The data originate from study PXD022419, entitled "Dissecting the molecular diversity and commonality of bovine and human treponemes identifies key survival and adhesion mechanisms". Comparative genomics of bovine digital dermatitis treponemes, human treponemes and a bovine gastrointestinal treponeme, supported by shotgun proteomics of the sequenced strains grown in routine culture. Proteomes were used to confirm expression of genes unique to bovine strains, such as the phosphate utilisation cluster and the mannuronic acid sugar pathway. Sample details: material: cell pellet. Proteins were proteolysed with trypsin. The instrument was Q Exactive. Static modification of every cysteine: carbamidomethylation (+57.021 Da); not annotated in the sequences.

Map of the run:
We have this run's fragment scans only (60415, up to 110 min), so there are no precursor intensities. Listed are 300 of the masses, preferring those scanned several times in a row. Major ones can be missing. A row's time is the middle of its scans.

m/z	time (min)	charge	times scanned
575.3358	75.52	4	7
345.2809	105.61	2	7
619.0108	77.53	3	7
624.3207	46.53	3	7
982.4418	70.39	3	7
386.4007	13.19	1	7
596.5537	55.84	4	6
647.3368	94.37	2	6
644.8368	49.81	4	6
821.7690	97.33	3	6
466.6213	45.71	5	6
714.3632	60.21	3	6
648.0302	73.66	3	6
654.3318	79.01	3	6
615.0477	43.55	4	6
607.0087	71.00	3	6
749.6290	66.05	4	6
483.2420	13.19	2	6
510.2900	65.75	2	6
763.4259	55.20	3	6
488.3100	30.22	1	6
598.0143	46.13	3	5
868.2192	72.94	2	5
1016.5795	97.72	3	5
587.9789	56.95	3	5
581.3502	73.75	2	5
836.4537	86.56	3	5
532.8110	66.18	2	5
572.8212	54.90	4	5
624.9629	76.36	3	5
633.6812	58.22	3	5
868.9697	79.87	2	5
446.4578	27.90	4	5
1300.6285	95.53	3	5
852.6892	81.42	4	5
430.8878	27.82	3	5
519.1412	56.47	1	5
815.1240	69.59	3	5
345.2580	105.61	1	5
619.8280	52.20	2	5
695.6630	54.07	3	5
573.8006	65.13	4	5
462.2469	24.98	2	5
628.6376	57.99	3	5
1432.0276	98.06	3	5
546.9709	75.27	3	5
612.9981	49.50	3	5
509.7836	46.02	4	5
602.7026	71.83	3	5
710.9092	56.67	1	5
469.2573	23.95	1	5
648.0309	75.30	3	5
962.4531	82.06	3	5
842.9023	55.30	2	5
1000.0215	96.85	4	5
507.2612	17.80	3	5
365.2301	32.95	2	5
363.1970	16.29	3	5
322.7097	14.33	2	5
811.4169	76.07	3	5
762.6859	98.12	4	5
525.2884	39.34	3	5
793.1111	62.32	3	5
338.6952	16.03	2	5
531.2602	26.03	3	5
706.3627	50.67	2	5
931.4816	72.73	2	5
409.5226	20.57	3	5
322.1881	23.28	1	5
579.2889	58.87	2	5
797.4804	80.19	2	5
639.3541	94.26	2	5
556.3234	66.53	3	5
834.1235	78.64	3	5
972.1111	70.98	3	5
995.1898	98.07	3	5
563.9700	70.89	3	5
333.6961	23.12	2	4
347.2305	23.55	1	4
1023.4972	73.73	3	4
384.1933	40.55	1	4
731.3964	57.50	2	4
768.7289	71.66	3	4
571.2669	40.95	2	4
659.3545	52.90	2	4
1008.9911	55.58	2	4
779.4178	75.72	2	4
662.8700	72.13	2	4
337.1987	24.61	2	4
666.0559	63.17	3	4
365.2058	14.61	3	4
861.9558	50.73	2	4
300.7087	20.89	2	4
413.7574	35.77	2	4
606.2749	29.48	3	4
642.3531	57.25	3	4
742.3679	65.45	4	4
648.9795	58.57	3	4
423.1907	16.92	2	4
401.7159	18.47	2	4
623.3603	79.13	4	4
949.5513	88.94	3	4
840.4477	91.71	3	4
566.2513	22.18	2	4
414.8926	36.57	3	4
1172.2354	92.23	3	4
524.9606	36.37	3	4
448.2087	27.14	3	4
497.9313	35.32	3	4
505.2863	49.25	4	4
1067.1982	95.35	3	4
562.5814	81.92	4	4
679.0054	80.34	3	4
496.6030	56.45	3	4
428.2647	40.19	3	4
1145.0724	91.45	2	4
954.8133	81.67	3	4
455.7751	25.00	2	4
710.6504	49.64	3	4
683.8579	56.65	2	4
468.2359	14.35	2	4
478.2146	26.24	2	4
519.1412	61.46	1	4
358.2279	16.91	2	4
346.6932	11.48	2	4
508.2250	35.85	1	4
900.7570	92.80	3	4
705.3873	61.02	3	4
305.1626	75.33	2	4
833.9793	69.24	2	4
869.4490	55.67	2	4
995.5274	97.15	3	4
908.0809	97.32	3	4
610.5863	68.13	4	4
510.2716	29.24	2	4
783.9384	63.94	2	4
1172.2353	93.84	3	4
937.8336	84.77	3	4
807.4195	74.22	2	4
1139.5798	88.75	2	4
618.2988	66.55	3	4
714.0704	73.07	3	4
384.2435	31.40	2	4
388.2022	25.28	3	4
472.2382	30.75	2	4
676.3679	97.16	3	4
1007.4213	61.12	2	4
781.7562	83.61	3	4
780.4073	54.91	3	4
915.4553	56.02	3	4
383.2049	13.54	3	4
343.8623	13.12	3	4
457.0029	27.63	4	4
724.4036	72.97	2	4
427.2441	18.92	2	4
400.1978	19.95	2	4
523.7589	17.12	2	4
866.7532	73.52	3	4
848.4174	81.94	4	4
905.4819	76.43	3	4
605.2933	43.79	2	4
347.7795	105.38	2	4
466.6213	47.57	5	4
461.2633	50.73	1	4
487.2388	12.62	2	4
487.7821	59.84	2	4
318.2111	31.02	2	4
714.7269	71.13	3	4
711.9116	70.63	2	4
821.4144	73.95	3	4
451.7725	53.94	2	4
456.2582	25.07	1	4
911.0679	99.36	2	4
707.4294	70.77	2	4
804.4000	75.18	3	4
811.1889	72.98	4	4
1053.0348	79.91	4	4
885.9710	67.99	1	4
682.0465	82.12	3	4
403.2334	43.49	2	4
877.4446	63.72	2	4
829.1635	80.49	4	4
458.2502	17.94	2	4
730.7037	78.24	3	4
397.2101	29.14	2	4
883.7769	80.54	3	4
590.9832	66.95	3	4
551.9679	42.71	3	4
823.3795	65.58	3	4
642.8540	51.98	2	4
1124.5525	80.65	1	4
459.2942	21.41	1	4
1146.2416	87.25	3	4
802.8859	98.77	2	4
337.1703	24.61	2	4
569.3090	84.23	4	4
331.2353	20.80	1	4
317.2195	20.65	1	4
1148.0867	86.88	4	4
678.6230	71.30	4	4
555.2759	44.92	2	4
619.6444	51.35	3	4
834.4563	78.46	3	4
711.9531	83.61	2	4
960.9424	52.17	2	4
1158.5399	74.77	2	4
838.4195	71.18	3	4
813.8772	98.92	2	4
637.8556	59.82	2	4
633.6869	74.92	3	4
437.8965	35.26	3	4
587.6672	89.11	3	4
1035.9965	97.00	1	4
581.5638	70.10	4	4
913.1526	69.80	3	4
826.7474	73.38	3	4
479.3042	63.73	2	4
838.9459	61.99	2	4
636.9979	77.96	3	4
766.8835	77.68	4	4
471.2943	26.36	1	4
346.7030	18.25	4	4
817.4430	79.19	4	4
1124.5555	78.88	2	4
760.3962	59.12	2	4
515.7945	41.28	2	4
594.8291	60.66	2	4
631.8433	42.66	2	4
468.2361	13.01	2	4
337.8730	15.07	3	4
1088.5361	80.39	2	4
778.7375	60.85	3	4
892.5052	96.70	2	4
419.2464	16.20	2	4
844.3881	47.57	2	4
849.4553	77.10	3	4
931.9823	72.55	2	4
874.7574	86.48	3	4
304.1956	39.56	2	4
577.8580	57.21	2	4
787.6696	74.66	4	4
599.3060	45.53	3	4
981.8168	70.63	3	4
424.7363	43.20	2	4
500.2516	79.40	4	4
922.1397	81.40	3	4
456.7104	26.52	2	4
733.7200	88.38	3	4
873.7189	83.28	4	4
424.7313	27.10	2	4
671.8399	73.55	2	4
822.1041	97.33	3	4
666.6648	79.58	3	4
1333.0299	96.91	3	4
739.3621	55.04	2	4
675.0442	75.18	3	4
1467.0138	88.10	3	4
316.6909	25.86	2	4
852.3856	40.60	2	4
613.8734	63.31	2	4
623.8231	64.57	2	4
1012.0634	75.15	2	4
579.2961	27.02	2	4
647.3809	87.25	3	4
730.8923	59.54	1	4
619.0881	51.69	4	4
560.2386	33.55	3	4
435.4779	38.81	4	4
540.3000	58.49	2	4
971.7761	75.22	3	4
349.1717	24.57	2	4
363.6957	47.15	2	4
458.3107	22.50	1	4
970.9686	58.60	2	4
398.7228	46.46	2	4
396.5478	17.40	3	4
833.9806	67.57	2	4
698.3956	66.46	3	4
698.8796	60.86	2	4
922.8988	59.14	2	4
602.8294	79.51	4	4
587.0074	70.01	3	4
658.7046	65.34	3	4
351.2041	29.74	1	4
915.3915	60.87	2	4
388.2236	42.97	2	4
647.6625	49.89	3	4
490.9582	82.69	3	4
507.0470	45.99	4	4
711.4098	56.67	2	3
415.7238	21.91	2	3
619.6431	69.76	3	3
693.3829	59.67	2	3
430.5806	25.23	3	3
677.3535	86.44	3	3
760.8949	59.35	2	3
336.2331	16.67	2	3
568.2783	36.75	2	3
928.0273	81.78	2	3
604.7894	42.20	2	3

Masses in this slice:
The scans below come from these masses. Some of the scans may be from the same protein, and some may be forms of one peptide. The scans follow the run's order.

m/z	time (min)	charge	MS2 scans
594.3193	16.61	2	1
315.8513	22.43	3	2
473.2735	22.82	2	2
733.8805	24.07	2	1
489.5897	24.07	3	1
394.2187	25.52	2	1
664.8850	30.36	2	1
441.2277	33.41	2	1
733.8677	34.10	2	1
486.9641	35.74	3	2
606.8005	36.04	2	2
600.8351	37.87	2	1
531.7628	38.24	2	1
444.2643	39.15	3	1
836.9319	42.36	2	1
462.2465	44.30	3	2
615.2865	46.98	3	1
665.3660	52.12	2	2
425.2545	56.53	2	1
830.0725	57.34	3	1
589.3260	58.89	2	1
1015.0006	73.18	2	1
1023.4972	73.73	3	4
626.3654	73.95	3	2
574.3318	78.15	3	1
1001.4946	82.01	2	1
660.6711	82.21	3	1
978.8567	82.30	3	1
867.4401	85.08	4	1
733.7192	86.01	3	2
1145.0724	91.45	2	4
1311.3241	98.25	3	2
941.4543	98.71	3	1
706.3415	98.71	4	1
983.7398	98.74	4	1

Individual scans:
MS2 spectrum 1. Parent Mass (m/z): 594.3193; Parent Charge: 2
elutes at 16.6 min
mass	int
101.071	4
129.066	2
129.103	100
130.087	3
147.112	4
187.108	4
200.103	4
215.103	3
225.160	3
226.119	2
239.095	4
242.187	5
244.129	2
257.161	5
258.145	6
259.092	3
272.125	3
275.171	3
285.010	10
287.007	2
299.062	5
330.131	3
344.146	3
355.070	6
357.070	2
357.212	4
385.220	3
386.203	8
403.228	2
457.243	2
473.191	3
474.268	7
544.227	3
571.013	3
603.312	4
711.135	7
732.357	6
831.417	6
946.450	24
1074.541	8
Candidate: LKDVEEAQQK
Estimated probability: 0.99
Ions assigned: Imm-Q 101.071, y1-18 129.103, y1-17 130.087, y1 147.112, b2-17 225.160, b2 242.187, y2-18 257.161, y2-17 258.145, y2 275.171, internal EEA 330.131, internal DVE 344.146, b3 357.212, y3-18 385.220, y3-17 386.203, y3 403.228, b8(2+) 457.243, internal DVEE 473.191, y4 474.268, y5 603.312, y6 732.357, y7 831.417, y8 946.450, y9 1074.541

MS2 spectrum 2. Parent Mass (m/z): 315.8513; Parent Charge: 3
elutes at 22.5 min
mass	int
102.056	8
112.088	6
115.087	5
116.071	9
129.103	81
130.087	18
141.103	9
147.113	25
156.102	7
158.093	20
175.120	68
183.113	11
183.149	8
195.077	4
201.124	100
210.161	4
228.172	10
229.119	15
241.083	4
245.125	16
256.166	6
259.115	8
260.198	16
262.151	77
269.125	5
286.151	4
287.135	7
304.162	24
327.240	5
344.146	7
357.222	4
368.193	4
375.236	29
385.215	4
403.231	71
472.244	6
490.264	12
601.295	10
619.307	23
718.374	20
Candidate: VKVEDISR
Estimated probability: 0.98
Ions assigned: Imm-E 102.056, Imm-R-17 112.088, y1-17 158.093, y1 175.120, b2-18 210.161, b2 228.172, y2-17 245.125, y2 262.151, b3 327.240, internal VED 344.146, y3-18 357.222, y3 375.236, internal KVED 472.244, y4 490.264, y5-18 601.295, y5 619.307, y6 718.374

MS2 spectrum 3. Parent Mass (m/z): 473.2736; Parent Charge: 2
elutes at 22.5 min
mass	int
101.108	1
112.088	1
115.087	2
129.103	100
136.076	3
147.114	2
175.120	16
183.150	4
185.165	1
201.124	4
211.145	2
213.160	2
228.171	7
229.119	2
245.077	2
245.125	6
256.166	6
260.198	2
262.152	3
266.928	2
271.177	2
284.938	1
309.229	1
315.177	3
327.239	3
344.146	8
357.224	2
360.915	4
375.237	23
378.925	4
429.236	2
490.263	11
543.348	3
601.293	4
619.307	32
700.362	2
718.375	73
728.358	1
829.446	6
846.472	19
The same neutral mass as scan 2, in a different charge state and at about the same time. Recurring here: scan 2's b2, b3, y1, y2, y3, y4, y5 and y6.
Candidate: VKVEDISR
Estimated probability: 0.99
Ions assigned: Imm-K 101.108, Imm-R-17 112.088, y1 175.120, internal IS 201.124, b2-17 211.145, b2 228.171, internal VE 229.119, internal ED 245.077, y2-17 245.125, y2 262.152, b3-18 309.229, b3 327.239, internal VED 344.146, y3-18 357.224, y3 375.237, y4 490.263, y5-18 601.293, y5 619.307, y6-18 700.362, y6 718.375, y7-17 829.446, y7 846.472

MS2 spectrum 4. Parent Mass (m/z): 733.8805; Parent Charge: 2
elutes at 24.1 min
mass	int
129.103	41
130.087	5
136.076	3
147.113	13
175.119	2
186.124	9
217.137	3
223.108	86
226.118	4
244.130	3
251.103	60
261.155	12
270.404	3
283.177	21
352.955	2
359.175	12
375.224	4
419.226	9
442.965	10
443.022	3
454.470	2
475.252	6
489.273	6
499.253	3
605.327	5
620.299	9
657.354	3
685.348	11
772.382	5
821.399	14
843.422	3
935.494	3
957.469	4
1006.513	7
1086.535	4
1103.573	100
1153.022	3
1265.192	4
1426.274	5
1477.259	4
Candidate: SYIPGKSESVSANK
Estimated probability: 0.99
Ions assigned: y1-18 129.103, y1-17 130.087, Imm-Y 136.076, y1 147.113, internal GK 186.124, a2 223.108, y2-17 244.130, b2 251.103, y2 261.155, internal PGK 283.177, y7-17(2+) 359.175, y4 419.226, y9(2+) 475.252, internal PGKSE 499.253, y6 605.327, y8 821.399, y10 1006.513, y11-17 1086.535, y11 1103.573

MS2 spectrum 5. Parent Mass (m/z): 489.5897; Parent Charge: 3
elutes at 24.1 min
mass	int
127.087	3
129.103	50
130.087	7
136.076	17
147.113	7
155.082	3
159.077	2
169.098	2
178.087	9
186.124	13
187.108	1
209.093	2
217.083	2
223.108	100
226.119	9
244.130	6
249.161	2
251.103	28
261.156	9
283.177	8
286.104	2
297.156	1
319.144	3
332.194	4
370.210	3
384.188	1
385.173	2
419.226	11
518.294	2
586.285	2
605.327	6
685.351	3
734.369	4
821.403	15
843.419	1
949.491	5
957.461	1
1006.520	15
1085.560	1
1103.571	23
The same neutral mass as scan 4, at another charge and at about the same time. Shared peaks include scan 4's b2, y1, y2, y4, y6, y8, y10 and y11.
Candidate: SYIPGKSESVSANK
Estimated probability: 0.99
Ions assigned: internal PG-28 127.087, y1-18 129.103, y1-17 130.087, Imm-Y 136.076, y1 147.113, internal PG 155.082, internal SA 159.077, internal SV-18 169.098, internal GK 186.124, internal SV 187.108, internal SE 217.083, a2 223.108, y2-17 244.130, b2 251.103, y2 261.156, internal PGK 283.177, y3 332.194, internal PGKS 370.210, y4 419.226, y5 518.294, internal PGKSES 586.285, y6 605.327, y7 734.369, y8 821.403, y9 949.491, y10 1006.520, y11-18 1085.560, y11 1103.571

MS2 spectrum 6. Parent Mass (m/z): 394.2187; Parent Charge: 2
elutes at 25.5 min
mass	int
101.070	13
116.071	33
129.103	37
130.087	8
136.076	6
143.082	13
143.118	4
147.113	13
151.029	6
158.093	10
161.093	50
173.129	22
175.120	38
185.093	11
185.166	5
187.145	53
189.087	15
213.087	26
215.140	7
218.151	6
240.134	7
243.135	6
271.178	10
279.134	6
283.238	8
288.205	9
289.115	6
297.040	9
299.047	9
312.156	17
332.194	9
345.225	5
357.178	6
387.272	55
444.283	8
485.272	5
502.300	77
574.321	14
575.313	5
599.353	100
Candidate: TSPDVLR
Estimated probability: 0.99
Ions assigned: y1-17 158.093, a2 161.093, y1 175.120, internal SP 185.093, b2 189.087, internal PD 213.087, y2-17 271.178, y2 288.205, internal PDV 312.156, y3 387.272, y4-17 485.272, y4 502.300, y5 599.353

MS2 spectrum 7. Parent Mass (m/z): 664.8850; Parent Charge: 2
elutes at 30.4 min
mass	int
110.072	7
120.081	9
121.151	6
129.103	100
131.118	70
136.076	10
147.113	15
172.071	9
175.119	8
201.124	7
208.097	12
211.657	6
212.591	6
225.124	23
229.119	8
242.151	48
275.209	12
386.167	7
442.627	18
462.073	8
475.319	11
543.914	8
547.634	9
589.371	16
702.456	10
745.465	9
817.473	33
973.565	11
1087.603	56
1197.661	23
Candidate: IQNGVDINSIKK
Estimated probability: 0.99
Ions assigned: y1-18 129.103, y1 147.113, internal NG 172.071, internal SI 201.124, b2-17 225.124, internal DI 229.119, b2 242.151, y2 275.209, internal NGVD 386.167, y4 475.319, y5 589.371, y6 702.456, y7 817.473, y9 973.565, y10 1087.603, y11-18 1197.661

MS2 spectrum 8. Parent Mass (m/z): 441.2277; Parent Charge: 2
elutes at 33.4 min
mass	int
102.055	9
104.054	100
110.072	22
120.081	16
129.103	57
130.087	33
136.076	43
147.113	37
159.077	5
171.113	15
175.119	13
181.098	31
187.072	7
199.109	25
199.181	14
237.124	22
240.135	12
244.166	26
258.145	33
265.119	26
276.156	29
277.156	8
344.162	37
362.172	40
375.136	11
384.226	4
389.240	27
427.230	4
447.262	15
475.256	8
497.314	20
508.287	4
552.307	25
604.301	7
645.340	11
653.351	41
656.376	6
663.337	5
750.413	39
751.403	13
Candidate: MPTYLEK
Estimated probability: 0.99
Ions assigned: Imm-E 102.055, Imm-M 104.054, y1-18 129.103, y1-17 130.087, Imm-Y 136.076, y1 147.113, internal PT-28 171.113, internal PT-18 181.098, internal PT 199.109, internal TY-28 237.124, y2-18 258.145, internal TY 265.119, y2 276.156, internal YL 277.156, internal PTY-18 344.162, internal PTY 362.172, y3 389.240, internal PTYL 475.256, y4 552.307, internal PTYLE 604.301, y5 653.351

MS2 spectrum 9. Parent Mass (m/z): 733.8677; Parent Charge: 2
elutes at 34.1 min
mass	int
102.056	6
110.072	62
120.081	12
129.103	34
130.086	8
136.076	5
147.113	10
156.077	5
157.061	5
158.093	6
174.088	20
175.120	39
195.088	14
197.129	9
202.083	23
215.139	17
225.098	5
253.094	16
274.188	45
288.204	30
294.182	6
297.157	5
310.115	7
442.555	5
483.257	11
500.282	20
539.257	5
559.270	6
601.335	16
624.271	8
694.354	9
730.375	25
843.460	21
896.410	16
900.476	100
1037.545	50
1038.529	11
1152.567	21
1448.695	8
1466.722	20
Candidate: NSLDHGIETPEVR
Estimated probability: 0.99
Ions assigned: Imm-E 102.056, Imm-H 110.072, y1-17 158.093, a2 174.088, y1 175.120, internal HG 195.088, b2 202.083, internal DH-28 225.098, internal DH 253.094, y2 274.188, b3-18 297.157, internal DHG 310.115, y4-17 483.257, y4 500.282, y5 601.335, b6 624.271, y6 730.375, y7 843.460, y8 900.476, y9 1037.545, y10 1152.567, prec 1466.722

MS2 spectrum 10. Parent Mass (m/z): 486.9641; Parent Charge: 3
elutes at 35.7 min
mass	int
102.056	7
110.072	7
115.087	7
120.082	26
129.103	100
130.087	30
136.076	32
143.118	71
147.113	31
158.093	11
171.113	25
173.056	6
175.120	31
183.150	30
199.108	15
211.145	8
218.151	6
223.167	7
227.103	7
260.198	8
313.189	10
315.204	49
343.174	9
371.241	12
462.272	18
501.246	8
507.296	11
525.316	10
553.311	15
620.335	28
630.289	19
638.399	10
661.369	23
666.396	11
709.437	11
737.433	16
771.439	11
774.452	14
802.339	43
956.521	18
Candidate: KFGKPEQGTLLLK
Estimated probability: 0.60
Next best: other, probability 0.40
Ions assigned: Imm-E 102.056, Imm-F 120.082, y1-18 129.103, y1-17 130.087, y1 147.113, b3-18(2+) 158.093, y2 260.198
Probable second peptide in the scan: EGRPIIAVGTTSVR/3 at m/z 485.95, with y1 175.120, b3 343.174, b5 553.311, y6 620.335, b6 666.396, b7 737.433

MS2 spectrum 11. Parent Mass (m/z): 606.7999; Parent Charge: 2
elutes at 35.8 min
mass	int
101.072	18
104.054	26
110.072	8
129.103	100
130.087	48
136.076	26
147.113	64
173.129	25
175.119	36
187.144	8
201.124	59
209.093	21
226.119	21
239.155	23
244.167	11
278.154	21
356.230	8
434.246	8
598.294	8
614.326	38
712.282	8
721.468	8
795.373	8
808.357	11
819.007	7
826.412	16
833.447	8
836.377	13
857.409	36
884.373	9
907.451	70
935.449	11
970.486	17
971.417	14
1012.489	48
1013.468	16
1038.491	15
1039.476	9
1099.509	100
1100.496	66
Candidate: ISGELQEGVMK with a sodium ion in place of a proton (+21.982 Da) (unlocalised)
Estimated probability: 0.90
Ions assigned: Imm-Q 101.072, Imm-M 104.054, y1-18 129.103, y1-17 130.087, y1 147.113, a2 173.129, b2 201.124, y2 278.154, y4 434.246, prec-17(2+) 598.294, y7 826.412, b8 836.377, a9 907.451, b9 935.449, y9 1012.489, y10 1099.509

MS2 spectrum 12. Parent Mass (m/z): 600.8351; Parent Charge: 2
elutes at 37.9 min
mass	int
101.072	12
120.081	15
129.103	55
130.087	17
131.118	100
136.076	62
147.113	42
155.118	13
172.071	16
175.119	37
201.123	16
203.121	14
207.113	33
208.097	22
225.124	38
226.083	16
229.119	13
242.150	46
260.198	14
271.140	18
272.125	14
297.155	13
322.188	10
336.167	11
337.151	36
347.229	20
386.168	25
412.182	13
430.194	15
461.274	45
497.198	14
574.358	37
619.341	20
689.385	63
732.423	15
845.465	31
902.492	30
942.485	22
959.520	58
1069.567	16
Against scan 7, the neutral mass is about 128.10 Da lighter. The peaks in common include scan 7's b2 and y1. Shifted by that mass: scan 7's y5 to 461.274 (y4 here), y6 to 574.358 (y5 here), y7 to 689.385 (y6 here), y10 to 959.520 (y9 here).
Candidate: IQNGVDINSIK
Estimated probability: 0.99
Ions assigned: Imm-Q 101.072, y1-18 129.103, y1-17 130.087, y1 147.113, internal NG 172.071, internal SI 201.123, b2-17 225.124, internal DI 229.119, b2 242.150, y2 260.198, internal NGV 271.140, internal GVD 272.125, y3 347.229, internal NGVD 386.168, internal DINS 430.194, y4 461.274, y5 574.358, y6 689.385, y9-17 942.485, y9 959.520, y10-18 1069.567

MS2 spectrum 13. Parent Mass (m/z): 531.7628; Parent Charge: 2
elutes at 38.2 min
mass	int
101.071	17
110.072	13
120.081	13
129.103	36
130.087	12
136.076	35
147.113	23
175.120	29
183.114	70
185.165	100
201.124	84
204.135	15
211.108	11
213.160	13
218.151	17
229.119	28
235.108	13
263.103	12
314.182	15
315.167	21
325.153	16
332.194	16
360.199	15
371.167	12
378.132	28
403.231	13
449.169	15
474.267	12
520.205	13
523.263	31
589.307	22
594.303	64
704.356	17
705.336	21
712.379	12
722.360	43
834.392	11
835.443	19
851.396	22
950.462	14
Candidate: EVNMEELAK
Estimated probability: 0.90
Ions assigned: y1-18 129.103, y1-17 130.087, y1 147.113, a2 201.124, b2-18 211.108, y2 218.151, b2 229.119, a3 315.167, b3-18 325.153, y7 834.392

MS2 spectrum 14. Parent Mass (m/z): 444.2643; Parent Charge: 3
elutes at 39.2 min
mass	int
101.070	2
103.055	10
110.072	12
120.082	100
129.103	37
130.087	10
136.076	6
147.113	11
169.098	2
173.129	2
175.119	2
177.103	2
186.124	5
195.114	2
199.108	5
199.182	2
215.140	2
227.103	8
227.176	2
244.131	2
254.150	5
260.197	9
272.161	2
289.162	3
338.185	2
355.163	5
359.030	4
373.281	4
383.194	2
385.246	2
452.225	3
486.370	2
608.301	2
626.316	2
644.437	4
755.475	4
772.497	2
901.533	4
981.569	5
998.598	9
Candidate: FGKPEQGTLLLK
Estimated probability: 0.99
Ions assigned: Imm-Q 101.070, Imm-F 120.082, y1-18 129.103, y1-17 130.087, y1 147.113, a2 177.103, internal GK 186.124, internal PE-28 199.108, internal LL-28 199.182, internal TL 215.140, internal PE 227.103, internal LL 227.176, internal GTL-18 254.150, y2 260.197, internal GTL 272.161, internal PEQ 355.163, y3 373.281, internal GTLL 385.246, y4 486.370, internal PEQGTL 626.316, y6 644.437, y7-17 755.475, y7 772.497, y8 901.533, y9-17 981.569, y9 998.598

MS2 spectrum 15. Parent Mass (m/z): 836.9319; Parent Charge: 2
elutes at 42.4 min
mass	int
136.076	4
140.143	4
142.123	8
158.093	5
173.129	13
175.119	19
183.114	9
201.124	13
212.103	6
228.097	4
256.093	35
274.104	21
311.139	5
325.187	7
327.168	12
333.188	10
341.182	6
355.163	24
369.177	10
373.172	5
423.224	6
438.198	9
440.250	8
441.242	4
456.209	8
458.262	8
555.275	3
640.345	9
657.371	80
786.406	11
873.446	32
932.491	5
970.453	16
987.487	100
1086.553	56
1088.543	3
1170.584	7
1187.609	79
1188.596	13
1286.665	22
Candidate: LN[Deamidated]GTVTVNSEPNLGTR
Estimated probability: 0.98
Ions assigned: y1-17 158.093, y1 175.119, a2 201.124, internal PN 212.103, internal N[Deamidated]GT-18 256.093, internal N[Deamidated]GT 274.104, internal PNL 325.187, y3 333.188, b4-18 369.177, internal N[Deamidated]GTV 373.172, y6-17 640.345, y6 657.371, y7 786.406, y8 873.446, y9-17 970.453, y9 987.487, y10 1086.553, y11-17 1170.584, y11 1187.609, y12 1286.665

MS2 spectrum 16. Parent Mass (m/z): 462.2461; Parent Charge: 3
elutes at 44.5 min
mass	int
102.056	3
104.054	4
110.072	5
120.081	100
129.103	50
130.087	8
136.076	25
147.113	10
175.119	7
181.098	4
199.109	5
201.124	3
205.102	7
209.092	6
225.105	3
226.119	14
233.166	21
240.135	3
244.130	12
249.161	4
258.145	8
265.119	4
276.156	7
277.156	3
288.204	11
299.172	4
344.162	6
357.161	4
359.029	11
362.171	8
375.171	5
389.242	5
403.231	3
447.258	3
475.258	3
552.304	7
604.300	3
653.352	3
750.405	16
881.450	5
Relative to scan 8, the neutral mass is about 503.28 Da heavier. The peaks in common include that scan's y1, y2, y3, y4 and y5.
Candidate: FIDKMPTYLEK
Estimated probability: 0.99
Ions assigned: Imm-E 102.056, Imm-M 104.054, Imm-F 120.081, y1-18 129.103, y1-17 130.087, Imm-Y 136.076, y1 147.113, internal PT-18 181.098, internal PT 199.109, a2 233.166, b4-17(2+) 244.130, internal YL-28 249.161, y2-18 258.145, internal TY 265.119, y2 276.156, internal YL 277.156, internal PTY-18 344.162, internal PTY 362.171, internal DKM 375.171, y3 389.242, internal PTYL 475.258, y4 552.304, internal PTYLE 604.300, y5 653.352, y6 750.405, y7 881.450

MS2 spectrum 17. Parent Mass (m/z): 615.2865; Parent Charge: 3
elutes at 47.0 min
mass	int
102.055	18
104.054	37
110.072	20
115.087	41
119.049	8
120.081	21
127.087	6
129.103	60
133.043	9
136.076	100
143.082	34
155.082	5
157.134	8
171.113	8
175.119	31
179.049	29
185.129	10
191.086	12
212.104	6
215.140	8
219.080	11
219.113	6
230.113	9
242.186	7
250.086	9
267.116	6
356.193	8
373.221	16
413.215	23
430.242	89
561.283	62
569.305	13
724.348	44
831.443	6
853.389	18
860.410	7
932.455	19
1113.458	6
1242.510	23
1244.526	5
Candidate: AASMLKEEMEYMGPTR
Estimated probability: 0.99
Ions assigned: Imm-E 102.055, Imm-M 104.054, a2 115.087, internal GP-28 127.087, Imm-Y 136.076, b2 143.082, internal GP 155.082, y1 175.119, internal SM-28 191.086, b3-18 212.104, internal SM 219.080, b3 230.113, internal LK 242.186, y3-17 356.193, y3 373.221, y4-17 413.215, y4 430.242, y5 561.283, y6 724.348, y7 853.389, b8 860.410, y10 1242.510

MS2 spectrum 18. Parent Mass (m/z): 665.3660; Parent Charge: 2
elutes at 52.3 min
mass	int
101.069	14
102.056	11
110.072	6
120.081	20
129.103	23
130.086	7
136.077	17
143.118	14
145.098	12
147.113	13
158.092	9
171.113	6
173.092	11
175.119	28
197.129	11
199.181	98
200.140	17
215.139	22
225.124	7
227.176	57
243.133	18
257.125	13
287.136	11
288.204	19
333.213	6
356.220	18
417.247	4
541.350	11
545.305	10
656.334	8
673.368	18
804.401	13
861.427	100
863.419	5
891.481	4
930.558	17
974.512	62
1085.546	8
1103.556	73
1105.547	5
Candidate: LLELGMQQEIR
Estimated probability: 0.99
Ions assigned: Imm-E 102.056, internal LG-28 143.118, y1-17 158.092, internal LG 171.113, y1 175.119, a2 199.181, internal LE-28 215.139, internal LE-18 225.124, b2 227.176, internal LE 243.133, internal QQ 257.125, y2 288.204, b3 356.220, y3 417.247, y4 545.305, y5-17 656.334, y5 673.368, y6 804.401, y7 861.427, y8 974.512, y9-18 1085.546, y9 1103.556

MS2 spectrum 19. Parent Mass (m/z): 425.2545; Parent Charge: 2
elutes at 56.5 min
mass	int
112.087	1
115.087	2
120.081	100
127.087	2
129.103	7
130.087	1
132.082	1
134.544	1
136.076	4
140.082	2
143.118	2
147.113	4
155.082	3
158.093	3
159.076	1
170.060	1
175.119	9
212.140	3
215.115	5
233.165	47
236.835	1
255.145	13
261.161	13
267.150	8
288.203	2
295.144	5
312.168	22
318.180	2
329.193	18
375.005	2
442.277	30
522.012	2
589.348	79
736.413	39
Candidate: IFFLGPR
Estimated probability: 0.98
Ions assigned: Imm-R-17 112.087, Imm-F 120.081, internal GP-28 127.087, internal GP 155.082, y1-17 158.093, y1 175.119, a2 233.165, y2-17 255.145, b2 261.161, internal FF-28 267.150, internal FF 295.144, y3-17 312.168, internal FLG 318.180, y3 329.193, y4 442.277, y5 589.348, y6 736.413

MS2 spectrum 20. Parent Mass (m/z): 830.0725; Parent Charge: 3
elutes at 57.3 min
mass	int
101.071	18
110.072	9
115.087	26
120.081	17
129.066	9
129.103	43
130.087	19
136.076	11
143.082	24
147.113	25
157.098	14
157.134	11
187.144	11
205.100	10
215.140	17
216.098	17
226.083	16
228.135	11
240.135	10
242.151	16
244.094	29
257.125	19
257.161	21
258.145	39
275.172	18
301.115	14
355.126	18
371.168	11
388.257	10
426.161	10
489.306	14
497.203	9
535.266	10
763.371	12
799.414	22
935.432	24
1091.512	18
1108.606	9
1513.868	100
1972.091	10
Candidate: not identified

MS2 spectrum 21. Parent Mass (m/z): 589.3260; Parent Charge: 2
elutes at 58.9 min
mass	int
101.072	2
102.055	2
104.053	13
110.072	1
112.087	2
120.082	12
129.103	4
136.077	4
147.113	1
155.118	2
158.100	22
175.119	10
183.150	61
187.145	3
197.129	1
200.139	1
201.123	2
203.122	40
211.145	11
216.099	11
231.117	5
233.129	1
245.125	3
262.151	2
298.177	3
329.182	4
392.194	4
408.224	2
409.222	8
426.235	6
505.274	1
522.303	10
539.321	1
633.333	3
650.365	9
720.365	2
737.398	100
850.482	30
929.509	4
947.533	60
Candidate: MVPISQIFSR
Estimated probability: 0.99
Ions assigned: Imm-Q 101.072, Imm-M 104.053, Imm-R-17 112.087, Imm-F 120.082, y1 175.119, internal PI-28 183.150, internal VP 197.129, internal IS 201.123, a2 203.122, internal PI 211.145, internal SQ 216.099, b2 231.117, y2-17 245.125, y2 262.151, internal PIS 298.177, internal ISQ 329.182, y3-17 392.194, y3 409.222, internal PISQ 426.235, y4-17 505.274, y4 522.303, internal PISQI 539.321, y5-17 633.333, y5 650.365, y6-17 720.365, y6 737.398, y7 850.482, y8 947.533

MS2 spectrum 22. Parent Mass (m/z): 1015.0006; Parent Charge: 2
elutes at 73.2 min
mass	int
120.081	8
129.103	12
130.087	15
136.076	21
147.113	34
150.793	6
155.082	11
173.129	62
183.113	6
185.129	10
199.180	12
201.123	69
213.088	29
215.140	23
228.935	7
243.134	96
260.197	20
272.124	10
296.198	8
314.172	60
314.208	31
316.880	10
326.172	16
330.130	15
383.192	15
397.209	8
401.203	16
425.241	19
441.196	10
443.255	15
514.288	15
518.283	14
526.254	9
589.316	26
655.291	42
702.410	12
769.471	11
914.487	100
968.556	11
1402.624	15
Candidate: SIIEALEDEDPDLAEEIK
Estimated probability: 0.99
Ions assigned: y1-18 129.103, y1-17 130.087, y1 147.113, a2 173.129, b2-18 183.113, internal AL 185.129, b2 201.123, internal DP 213.088, internal IE-28 215.140, internal IE 243.134, y2 260.197, b3-18 296.198, internal IEA 314.172, b3 314.208, internal PDL 326.172, internal AEE 330.130, internal PDLA 397.209, b4-18 425.241, internal DPDL 441.196, b4 443.255, b5 514.288, y4 518.283, internal PDLAE 526.254, y5 589.316, internal PDLAEE 655.291, y6 702.410, y8 914.487, y12 1402.624

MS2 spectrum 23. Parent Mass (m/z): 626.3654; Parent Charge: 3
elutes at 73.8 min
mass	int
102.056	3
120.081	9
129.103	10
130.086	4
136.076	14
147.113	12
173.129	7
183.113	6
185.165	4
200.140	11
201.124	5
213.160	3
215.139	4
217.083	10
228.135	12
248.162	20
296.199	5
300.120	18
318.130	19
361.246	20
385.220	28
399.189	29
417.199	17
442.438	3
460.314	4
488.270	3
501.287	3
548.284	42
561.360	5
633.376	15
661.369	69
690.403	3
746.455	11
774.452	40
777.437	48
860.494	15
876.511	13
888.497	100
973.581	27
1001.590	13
Candidate: RIDYLLNLVSETVITK
Estimated probability: 0.99
Ions assigned: Imm-E 102.056, y1-18 129.103, y1-17 130.086, Imm-Y 136.076, y1 147.113, internal TV-28 173.129, internal TV-18 183.113, internal LV-28 185.165, internal LN-28 200.140, internal TV 201.124, internal LV 213.160, internal IT 215.139, internal SE 217.083, internal LN 228.135, y2 248.162, internal SET-18 300.120, internal SET 318.130, y3 361.246, b3 385.220, internal VSET 417.199, y4 460.314, b4 548.284, y5 561.360, a5 633.376, b5 661.369, y6 690.403, a6 746.455, b6 774.452, y7 777.437, y8 876.511, b7 888.497, a8 973.581, b8 1001.590

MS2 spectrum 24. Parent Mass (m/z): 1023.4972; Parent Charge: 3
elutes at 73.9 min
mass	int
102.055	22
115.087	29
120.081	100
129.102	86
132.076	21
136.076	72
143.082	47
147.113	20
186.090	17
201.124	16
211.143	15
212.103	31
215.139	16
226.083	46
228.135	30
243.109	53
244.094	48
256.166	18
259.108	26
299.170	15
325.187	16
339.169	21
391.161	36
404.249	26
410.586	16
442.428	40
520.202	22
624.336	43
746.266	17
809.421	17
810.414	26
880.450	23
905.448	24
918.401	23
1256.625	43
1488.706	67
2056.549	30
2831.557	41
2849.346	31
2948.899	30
Candidate: AALNQSSIEFNELYTMFQTANAGYKEK
Estimated probability: 0.90
Ions assigned: Imm-E 102.055, a2 115.087, Imm-F 120.081, y1-18 129.102, Imm-Y 136.076, b2 143.082, y1 147.113, internal NAG 243.109, b3 256.166, internal ALN 299.170, internal EFN 391.161, y3 404.249, internal EFNE 520.202, y5 624.336, y7 809.421, y8 880.450, y11 1256.625, y13 1488.706

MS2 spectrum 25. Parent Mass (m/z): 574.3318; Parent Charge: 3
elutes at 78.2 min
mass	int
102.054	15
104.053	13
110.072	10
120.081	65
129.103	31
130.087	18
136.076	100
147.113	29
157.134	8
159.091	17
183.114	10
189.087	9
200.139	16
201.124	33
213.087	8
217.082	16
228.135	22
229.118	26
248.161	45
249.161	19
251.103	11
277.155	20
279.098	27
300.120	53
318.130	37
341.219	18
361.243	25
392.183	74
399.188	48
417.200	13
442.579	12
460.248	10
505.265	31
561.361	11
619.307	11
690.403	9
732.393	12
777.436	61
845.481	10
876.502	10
Against scan 23, the neutral mass is about 156.10 Da lighter. The peaks in common include scan 23's y1, y2, y3, y5, y6, y7 and y8. Moved by the same mass: scan 23's b3 to 229.118 (b2 here), b4 to 392.183 (b3 here), b5 to 505.265 (b4 here), b7 to 732.393 (b6 here), b8 to 845.481 (b7 here).
Candidate: IDYLLNLVSETVITK
Estimated probability: 0.99
Ions assigned: Imm-E 102.054, y1-18 129.103, y1-17 130.087, Imm-Y 136.076, y1 147.113, internal SE-28 189.087, internal LN-28 200.139, a2 201.124, internal SE 217.082, internal LN 228.135, b2 229.118, y2 248.161, internal YL-28 249.161, internal DY-28 251.103, internal YL 277.155, internal DY 279.098, internal SET-18 300.120, internal SET 318.130, internal LLN 341.219, y3 361.243, b3 392.183, internal VSET 417.200, b4 505.265, y5 561.361, y6 690.403, b6 732.393, y7 777.436, b7 845.481, y8 876.502

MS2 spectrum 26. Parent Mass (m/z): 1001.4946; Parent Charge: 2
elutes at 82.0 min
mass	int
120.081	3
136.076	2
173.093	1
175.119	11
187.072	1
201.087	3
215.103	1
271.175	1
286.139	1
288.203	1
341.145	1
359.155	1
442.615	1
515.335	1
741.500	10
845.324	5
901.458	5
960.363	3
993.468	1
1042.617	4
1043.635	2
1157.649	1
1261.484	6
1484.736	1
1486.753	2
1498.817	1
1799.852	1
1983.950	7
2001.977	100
Candidate: AEGTVYSDDVSDLLNLIR with a sodium ion in place of a proton (+21.982 Da); the site is not settled
Estimated probability: 0.40
Next best: other, probability 0.60
Ions assigned: Imm-Y 136.076, a2 173.093, y1 175.119, b2 201.087, y2-17 271.175, y2 288.203, b4-18 341.145, b4 359.155, y4 515.335, y6 741.500, b8 845.324, y16(2+) 901.458, b9 960.363, y9 1042.617, y10 1157.649, b12 1261.484, prec 2001.977

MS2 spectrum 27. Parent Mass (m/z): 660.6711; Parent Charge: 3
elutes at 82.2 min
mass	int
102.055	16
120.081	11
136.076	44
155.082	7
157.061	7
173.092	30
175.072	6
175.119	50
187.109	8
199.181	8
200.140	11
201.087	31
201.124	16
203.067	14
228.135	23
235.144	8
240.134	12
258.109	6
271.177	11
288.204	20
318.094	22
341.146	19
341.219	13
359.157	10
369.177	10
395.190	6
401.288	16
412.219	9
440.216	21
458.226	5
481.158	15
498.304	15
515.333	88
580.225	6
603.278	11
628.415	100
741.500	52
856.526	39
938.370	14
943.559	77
Candidate: AEGTVYSDDVSDLLNLIR
Estimated probability: 0.99
Ions assigned: Imm-E 102.055, Imm-Y 136.076, a2 173.092, internal SD-28 175.072, y1 175.119, internal VS 187.109, internal LN-28 200.140, b2 201.087, internal TV 201.124, internal SD 203.067, internal LN 228.135, b3 258.109, y2-17 271.177, y2 288.204, internal SDD 318.094, b4-18 341.146, internal LLN 341.219, b4 359.157, y3 401.288, b5-18 440.216, b5 458.226, internal YSDD 481.158, y4-17 498.304, y4 515.333, b6-18 603.278, y5 628.415, y6 741.500, y7 856.526, b9 938.370, y8 943.559

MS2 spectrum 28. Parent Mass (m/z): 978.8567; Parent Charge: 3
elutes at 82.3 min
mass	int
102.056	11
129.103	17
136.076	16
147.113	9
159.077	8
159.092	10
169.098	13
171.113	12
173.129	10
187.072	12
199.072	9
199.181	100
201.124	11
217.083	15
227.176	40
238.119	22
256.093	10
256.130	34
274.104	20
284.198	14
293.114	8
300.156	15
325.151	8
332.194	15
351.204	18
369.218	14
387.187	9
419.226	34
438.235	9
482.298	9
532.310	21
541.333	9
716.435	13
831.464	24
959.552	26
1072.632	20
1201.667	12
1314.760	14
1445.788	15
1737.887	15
Candidate: ILGESPASLLSEYEMLEIKDALLSGQK
Estimated probability: 0.99
Ions assigned: Imm-E 102.056, y1-18 129.103, Imm-Y 136.076, y1 147.113, internal AS 159.077, internal PA 169.098, internal LG 171.113, internal SL-28 173.129, internal GE 187.072, internal ES-18 199.072, a2 199.181, internal SL 201.124, internal ES 217.083, b2 227.176, internal SPA-18 238.119, internal GES-18 256.093, internal SPA 256.130, internal GES 274.104, b3 284.198, internal EY 293.114, internal LGE 300.156, y3 332.194, internal LGES 387.187, y4 419.226, internal PASLL 482.298, y5 532.310, y7 716.435, y8 831.464, y9 959.552, y10 1072.632, y11 1201.667, y12 1314.760, y13 1445.788, y15 1737.887

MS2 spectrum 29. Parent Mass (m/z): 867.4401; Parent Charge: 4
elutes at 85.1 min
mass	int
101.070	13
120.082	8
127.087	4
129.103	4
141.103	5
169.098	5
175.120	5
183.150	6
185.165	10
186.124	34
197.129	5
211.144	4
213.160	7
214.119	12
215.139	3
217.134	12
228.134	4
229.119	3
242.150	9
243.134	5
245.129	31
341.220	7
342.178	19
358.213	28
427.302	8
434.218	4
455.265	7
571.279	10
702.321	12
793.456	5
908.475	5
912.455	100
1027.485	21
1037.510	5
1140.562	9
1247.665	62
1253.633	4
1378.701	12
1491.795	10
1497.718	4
Candidate: NVQLVIEGEDTELDKSVVEDLLDPIMHCVR as its M+1 isotope
Estimated probability: 0.90
Ions assigned: Imm-Q 101.070, y1 175.120, internal PI-28 183.150, internal LV-28 185.165, a2 186.124, internal PI 211.144, internal LV 213.160, b2 214.119, internal IE-28 215.139, internal VQ 228.134, internal LD 229.119, internal QL 242.150, internal IE 243.134, internal VQL 341.220, b3 342.178, y3 434.218, b4 455.265, y4 571.279, y5 702.321, y7 912.455, y8 1027.485, y9 1140.562, y12 1497.718

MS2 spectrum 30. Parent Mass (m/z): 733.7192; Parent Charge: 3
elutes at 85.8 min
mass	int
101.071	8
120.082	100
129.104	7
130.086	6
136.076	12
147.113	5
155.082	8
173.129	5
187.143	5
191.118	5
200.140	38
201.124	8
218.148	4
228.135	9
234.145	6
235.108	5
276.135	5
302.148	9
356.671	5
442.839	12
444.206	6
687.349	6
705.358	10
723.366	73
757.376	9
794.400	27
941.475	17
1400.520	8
Candidate: NLTDIEAFQLIFAPGFSTSK
Estimated probability: 0.90
Ions assigned: Imm-Q 101.071, Imm-F 120.082, y1-18 129.104, y1-17 130.086, y1 147.113, internal PG 155.082, a2 200.140, b2 228.135, y2 234.145, internal FS 235.108, internal FQ 276.135, internal PGF 302.148, b4 444.206, y7-18 705.358, y7 723.366, b7 757.376, y8 794.400, y9 941.475

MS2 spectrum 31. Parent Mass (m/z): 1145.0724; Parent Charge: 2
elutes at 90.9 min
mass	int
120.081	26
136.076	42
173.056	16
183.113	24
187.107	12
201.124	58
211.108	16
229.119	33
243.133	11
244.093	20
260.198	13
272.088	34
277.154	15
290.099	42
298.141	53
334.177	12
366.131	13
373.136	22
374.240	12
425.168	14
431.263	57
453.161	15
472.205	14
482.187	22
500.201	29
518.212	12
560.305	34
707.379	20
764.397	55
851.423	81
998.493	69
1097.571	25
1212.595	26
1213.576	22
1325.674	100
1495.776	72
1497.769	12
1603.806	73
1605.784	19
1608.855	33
Candidate: EVSSDYLGILDVFSGFEGNLK
Estimated probability: 0.99
Ions assigned: Imm-F 120.081, Imm-Y 136.076, internal VS 187.107, a2 201.124, b2-18 211.108, b2 229.119, y2 260.198, internal SSD-18 272.088, internal YL 277.154, internal SSD 290.099, b3-18 298.141, internal YLG 334.177, internal SDY 366.131, y3 374.240, y4 431.263, internal SSDY 453.161, b5-18 500.201, b5 518.212, y5 560.305, y6 707.379, y7 764.397, y8 851.423, y9 998.493, y10 1097.571, y11 1212.595, y12 1325.674, y14 1495.776, y15 1608.855

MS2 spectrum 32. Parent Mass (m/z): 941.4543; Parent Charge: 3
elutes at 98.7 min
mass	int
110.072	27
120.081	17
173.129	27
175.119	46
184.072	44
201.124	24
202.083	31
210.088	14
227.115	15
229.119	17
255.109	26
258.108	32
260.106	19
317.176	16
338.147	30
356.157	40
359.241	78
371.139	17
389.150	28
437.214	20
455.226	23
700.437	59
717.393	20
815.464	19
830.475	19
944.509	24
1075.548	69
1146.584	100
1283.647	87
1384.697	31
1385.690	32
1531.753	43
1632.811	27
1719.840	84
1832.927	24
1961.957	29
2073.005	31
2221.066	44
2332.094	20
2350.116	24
Candidate: GGSATVEMQELSTFTHAMEDLLDALR
Estimated probability: 0.99
Ions assigned: Imm-H 110.072, Imm-F 120.081, internal TV-28 173.129, y1 175.119, b3-18 184.072, internal TV 201.124, b3 202.083, internal VE 229.119, b4-18 255.109, internal QE 258.108, internal MQ 260.106, b5-18 356.157, y3 359.241, internal EMQ-18 371.139, internal EMQ 389.150, b6-18 455.226, y6 700.437, y7 815.464, y8 944.509, y9 1075.548, y10 1146.584, y11 1283.647, y12 1384.697, y12+i 1385.690, y13 1531.753, y14 1632.811, y15 1719.840, y16 1832.927, y17 1961.957, y18-17 2073.005, y19 2221.066, y20 2350.116

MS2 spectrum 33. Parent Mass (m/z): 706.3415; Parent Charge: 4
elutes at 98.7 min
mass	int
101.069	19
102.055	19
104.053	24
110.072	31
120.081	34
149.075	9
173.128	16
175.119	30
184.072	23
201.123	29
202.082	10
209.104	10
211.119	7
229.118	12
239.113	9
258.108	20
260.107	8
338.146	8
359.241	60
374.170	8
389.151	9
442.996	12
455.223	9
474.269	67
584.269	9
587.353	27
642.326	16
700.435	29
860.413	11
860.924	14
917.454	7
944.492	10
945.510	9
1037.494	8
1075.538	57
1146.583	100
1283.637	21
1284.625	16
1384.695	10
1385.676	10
The same neutral mass as scan 32, in a different charge state and at about the same time. Recurring here: scan 32's y1, y3, y6, y8, y9, y10, y11 and y12.
Candidate: GGSATVEMQELSTFTHAMEDLLDALR
Estimated probability: 0.85
Next best: GGSATVEMTELSQFTHAMEDLLDAIR, probability 0.15
The fragments do not clearly separate these candidates.
Ions assigned (best match): Imm-Q 101.069, Imm-E 102.055, Imm-M 104.053, Imm-H 110.072, Imm-F 120.081, internal TV-28 173.128, y1 175.119, b3-18 184.072, internal TV 201.123, b3 202.082, internal HA 209.104, internal TH-28 211.119, internal VE 229.118, internal TH 239.113, internal QE 258.108, internal MQ 260.107, y3 359.241, b5 374.170, internal EMQ 389.151, b6-18 455.223, y4 474.269, b7-18 584.269, y5 587.353, y11(2+) 642.326, y6 700.435, y15(2+) 860.413, y8 944.492, y9 1075.538, y10 1146.583, y11 1283.637, y12 1384.695

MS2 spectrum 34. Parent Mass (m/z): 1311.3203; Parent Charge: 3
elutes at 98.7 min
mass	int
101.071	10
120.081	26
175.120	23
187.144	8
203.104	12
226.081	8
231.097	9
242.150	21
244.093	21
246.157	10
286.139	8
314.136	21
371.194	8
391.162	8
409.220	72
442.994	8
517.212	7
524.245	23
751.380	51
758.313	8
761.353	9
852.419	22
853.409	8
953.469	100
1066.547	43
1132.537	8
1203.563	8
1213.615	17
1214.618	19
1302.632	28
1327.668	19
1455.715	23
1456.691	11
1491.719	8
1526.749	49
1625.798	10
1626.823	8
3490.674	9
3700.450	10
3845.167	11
Candidate: TETIDSELKDAVLQEFQDLMVAQNFITTGGIDYAR
Estimated probability: 0.99
Ions assigned: Imm-Q 101.071, Imm-F 120.081, y1 175.120, a2 203.104, b2 231.097, internal LQ 242.150, internal QD 244.093, y2 246.157, internal DAV 286.139, b3-18 314.136, internal LQE 371.194, internal FQD 391.162, y3 409.220, y4 524.245, y7 751.380, b7-18 758.313, y8 852.419, y9 953.469, y10 1066.547, b10 1132.537, b11 1203.563, y11 1213.615, y11+i 1214.618, b12 1302.632, y12 1327.668, y13 1455.715, y14 1526.749, y15 1625.798

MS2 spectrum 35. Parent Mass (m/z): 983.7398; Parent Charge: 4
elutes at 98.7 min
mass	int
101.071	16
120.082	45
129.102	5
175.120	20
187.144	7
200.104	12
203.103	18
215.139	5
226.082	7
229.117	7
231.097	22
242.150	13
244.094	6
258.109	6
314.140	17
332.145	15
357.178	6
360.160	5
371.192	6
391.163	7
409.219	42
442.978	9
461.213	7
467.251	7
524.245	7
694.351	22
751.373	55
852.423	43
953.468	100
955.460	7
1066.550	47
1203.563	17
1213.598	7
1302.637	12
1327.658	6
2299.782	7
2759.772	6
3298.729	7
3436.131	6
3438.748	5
Same neutral mass as scan 34, in a different charge state and at about the same time. Shared peaks include that scan's y1, y3, y4, y7, y8, y9, y10 and y12.
Candidate: TETIDSELKDAVLQEFQDLMVAQNFITTGGIDYAR
Estimated probability: 0.90
Ions assigned: Imm-Q 101.071, Imm-F 120.082, y1 175.120, internal TI-28 187.144, internal AQ 200.104, a2 203.103, internal TI 215.139, internal ID 229.117, b2 231.097, internal LQ 242.150, internal QD 244.094, internal QE 258.109, b3 332.145, internal QDL 357.178, internal DLM 360.160, internal LQE 371.192, internal FQD 391.163, y3 409.219, internal AQNF 461.213, y4 524.245, y6 694.351, y7 751.373, y8 852.423, y9 953.468, y10 1066.550, b11 1203.563, b12 1302.637, y12 1327.658

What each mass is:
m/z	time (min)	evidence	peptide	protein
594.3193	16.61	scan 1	LKDVEEAQQK	fliG
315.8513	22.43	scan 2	VKVEDISR	cheA
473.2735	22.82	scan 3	VKVEDISR	cheA
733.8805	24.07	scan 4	SYIPGKSESVSANK	cheA
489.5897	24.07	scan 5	SYIPGKSESVSANK	cheA
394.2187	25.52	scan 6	TSPDVLR	fliG
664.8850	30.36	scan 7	IQNGVDINSIKK	cheA
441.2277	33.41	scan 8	MPTYLEK	cheA
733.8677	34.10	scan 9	NSLDHGIETPEVR	cheA
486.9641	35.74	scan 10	KFGKPEQGTLLLK (uncertain)	cheA, if the peptide is right
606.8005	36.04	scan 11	ISGELQEGVMK with a sodium ion in place of a proton (+21.982 Da); the site is not settled	cheA
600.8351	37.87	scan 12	IQNGVDINSIK	cheA
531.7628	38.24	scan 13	EVNMEELAK	fliG
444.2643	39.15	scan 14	FGKPEQGTLLLK	cheA
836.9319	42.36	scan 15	LN[Deamidated]GTVTVNSEPNLGTR	cheA
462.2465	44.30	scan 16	FIDKMPTYLEK	cheA
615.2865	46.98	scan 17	AASMLKEEMEYMGPTR	fliG
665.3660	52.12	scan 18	LLELGMQQEIR	cheA
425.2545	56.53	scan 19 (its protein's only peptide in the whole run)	IFFLGPR	cydC (rests on one peptide)
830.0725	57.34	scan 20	unknown	-
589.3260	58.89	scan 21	MVPISQIFSR	cheA
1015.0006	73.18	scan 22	SIIEALEDEDPDLAEEIK	fliG
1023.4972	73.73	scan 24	AALNQSSIEFNELYTMFQTANAGYKEK	cheA
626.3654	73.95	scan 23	RIDYLLNLVSETVITK	cheA
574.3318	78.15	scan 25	IDYLLNLVSETVITK	cheA
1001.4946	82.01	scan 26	AEGTVYSDDVSDLLNLIR, carrying a sodium ion in place of a proton (+21.982 Da) at an undetermined site (only a guess)	cheA, if the peptide is right
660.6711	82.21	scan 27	AEGTVYSDDVSDLLNLIR	cheA
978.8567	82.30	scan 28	ILGESPASLLSEYEMLEIKDALLSGQK	cheA
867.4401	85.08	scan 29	NVQLVIEGEDTELDKSVVEDLLDPIMHCVR as its M+1 isotope	cheA
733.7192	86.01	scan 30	NLTDIEAFQLIFAPGFSTSK	cheA
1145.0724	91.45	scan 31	EVSSDYLGILDVFSGFEGNLK	cheA
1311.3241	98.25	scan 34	TETIDSELKDAVLQEFQDLMVAQNFITTGGIDYAR	fliG
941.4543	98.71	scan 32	GGSATVEMQELSTFTHAMEDLLDALR	cheA
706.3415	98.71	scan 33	GGSATVEMQELSTFTHAMEDLLDALR	cheA
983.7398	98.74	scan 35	TETIDSELKDAVLQEFQDLMVAQNFITTGGIDYAR	fliG

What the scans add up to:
- Scans 1, 6, 13, 17, 22, 34 and 35: 6 peptides of Flagellar motor switch protein FliG (fliG, A0A0B7GV22, Treponema phagedenis). These scans cover residues 64-98, 186-192, 233-250, 273-281 and 302-327 of its 353 residues.
- Scans 2, 3, 4, 5, 7, 8, 9, 11, 12, 14, 15, 16, 18, 21, 23, 24, 25, 27, 28, 29, 30, 31, 32 and 33: 21 peptides of Chemotaxis protein CheA (cheA, A0A0B7GWL2, Treponema phagedenis). These scans cover residues 56-81, 110-141, 161-187, 336-378, 382-425, 441-451, 454-463, 478-520, 523-534, 573-592, 614-629, 666-673 and 769-779 of its 789 residues. Scans 10 and 26 may belong here too.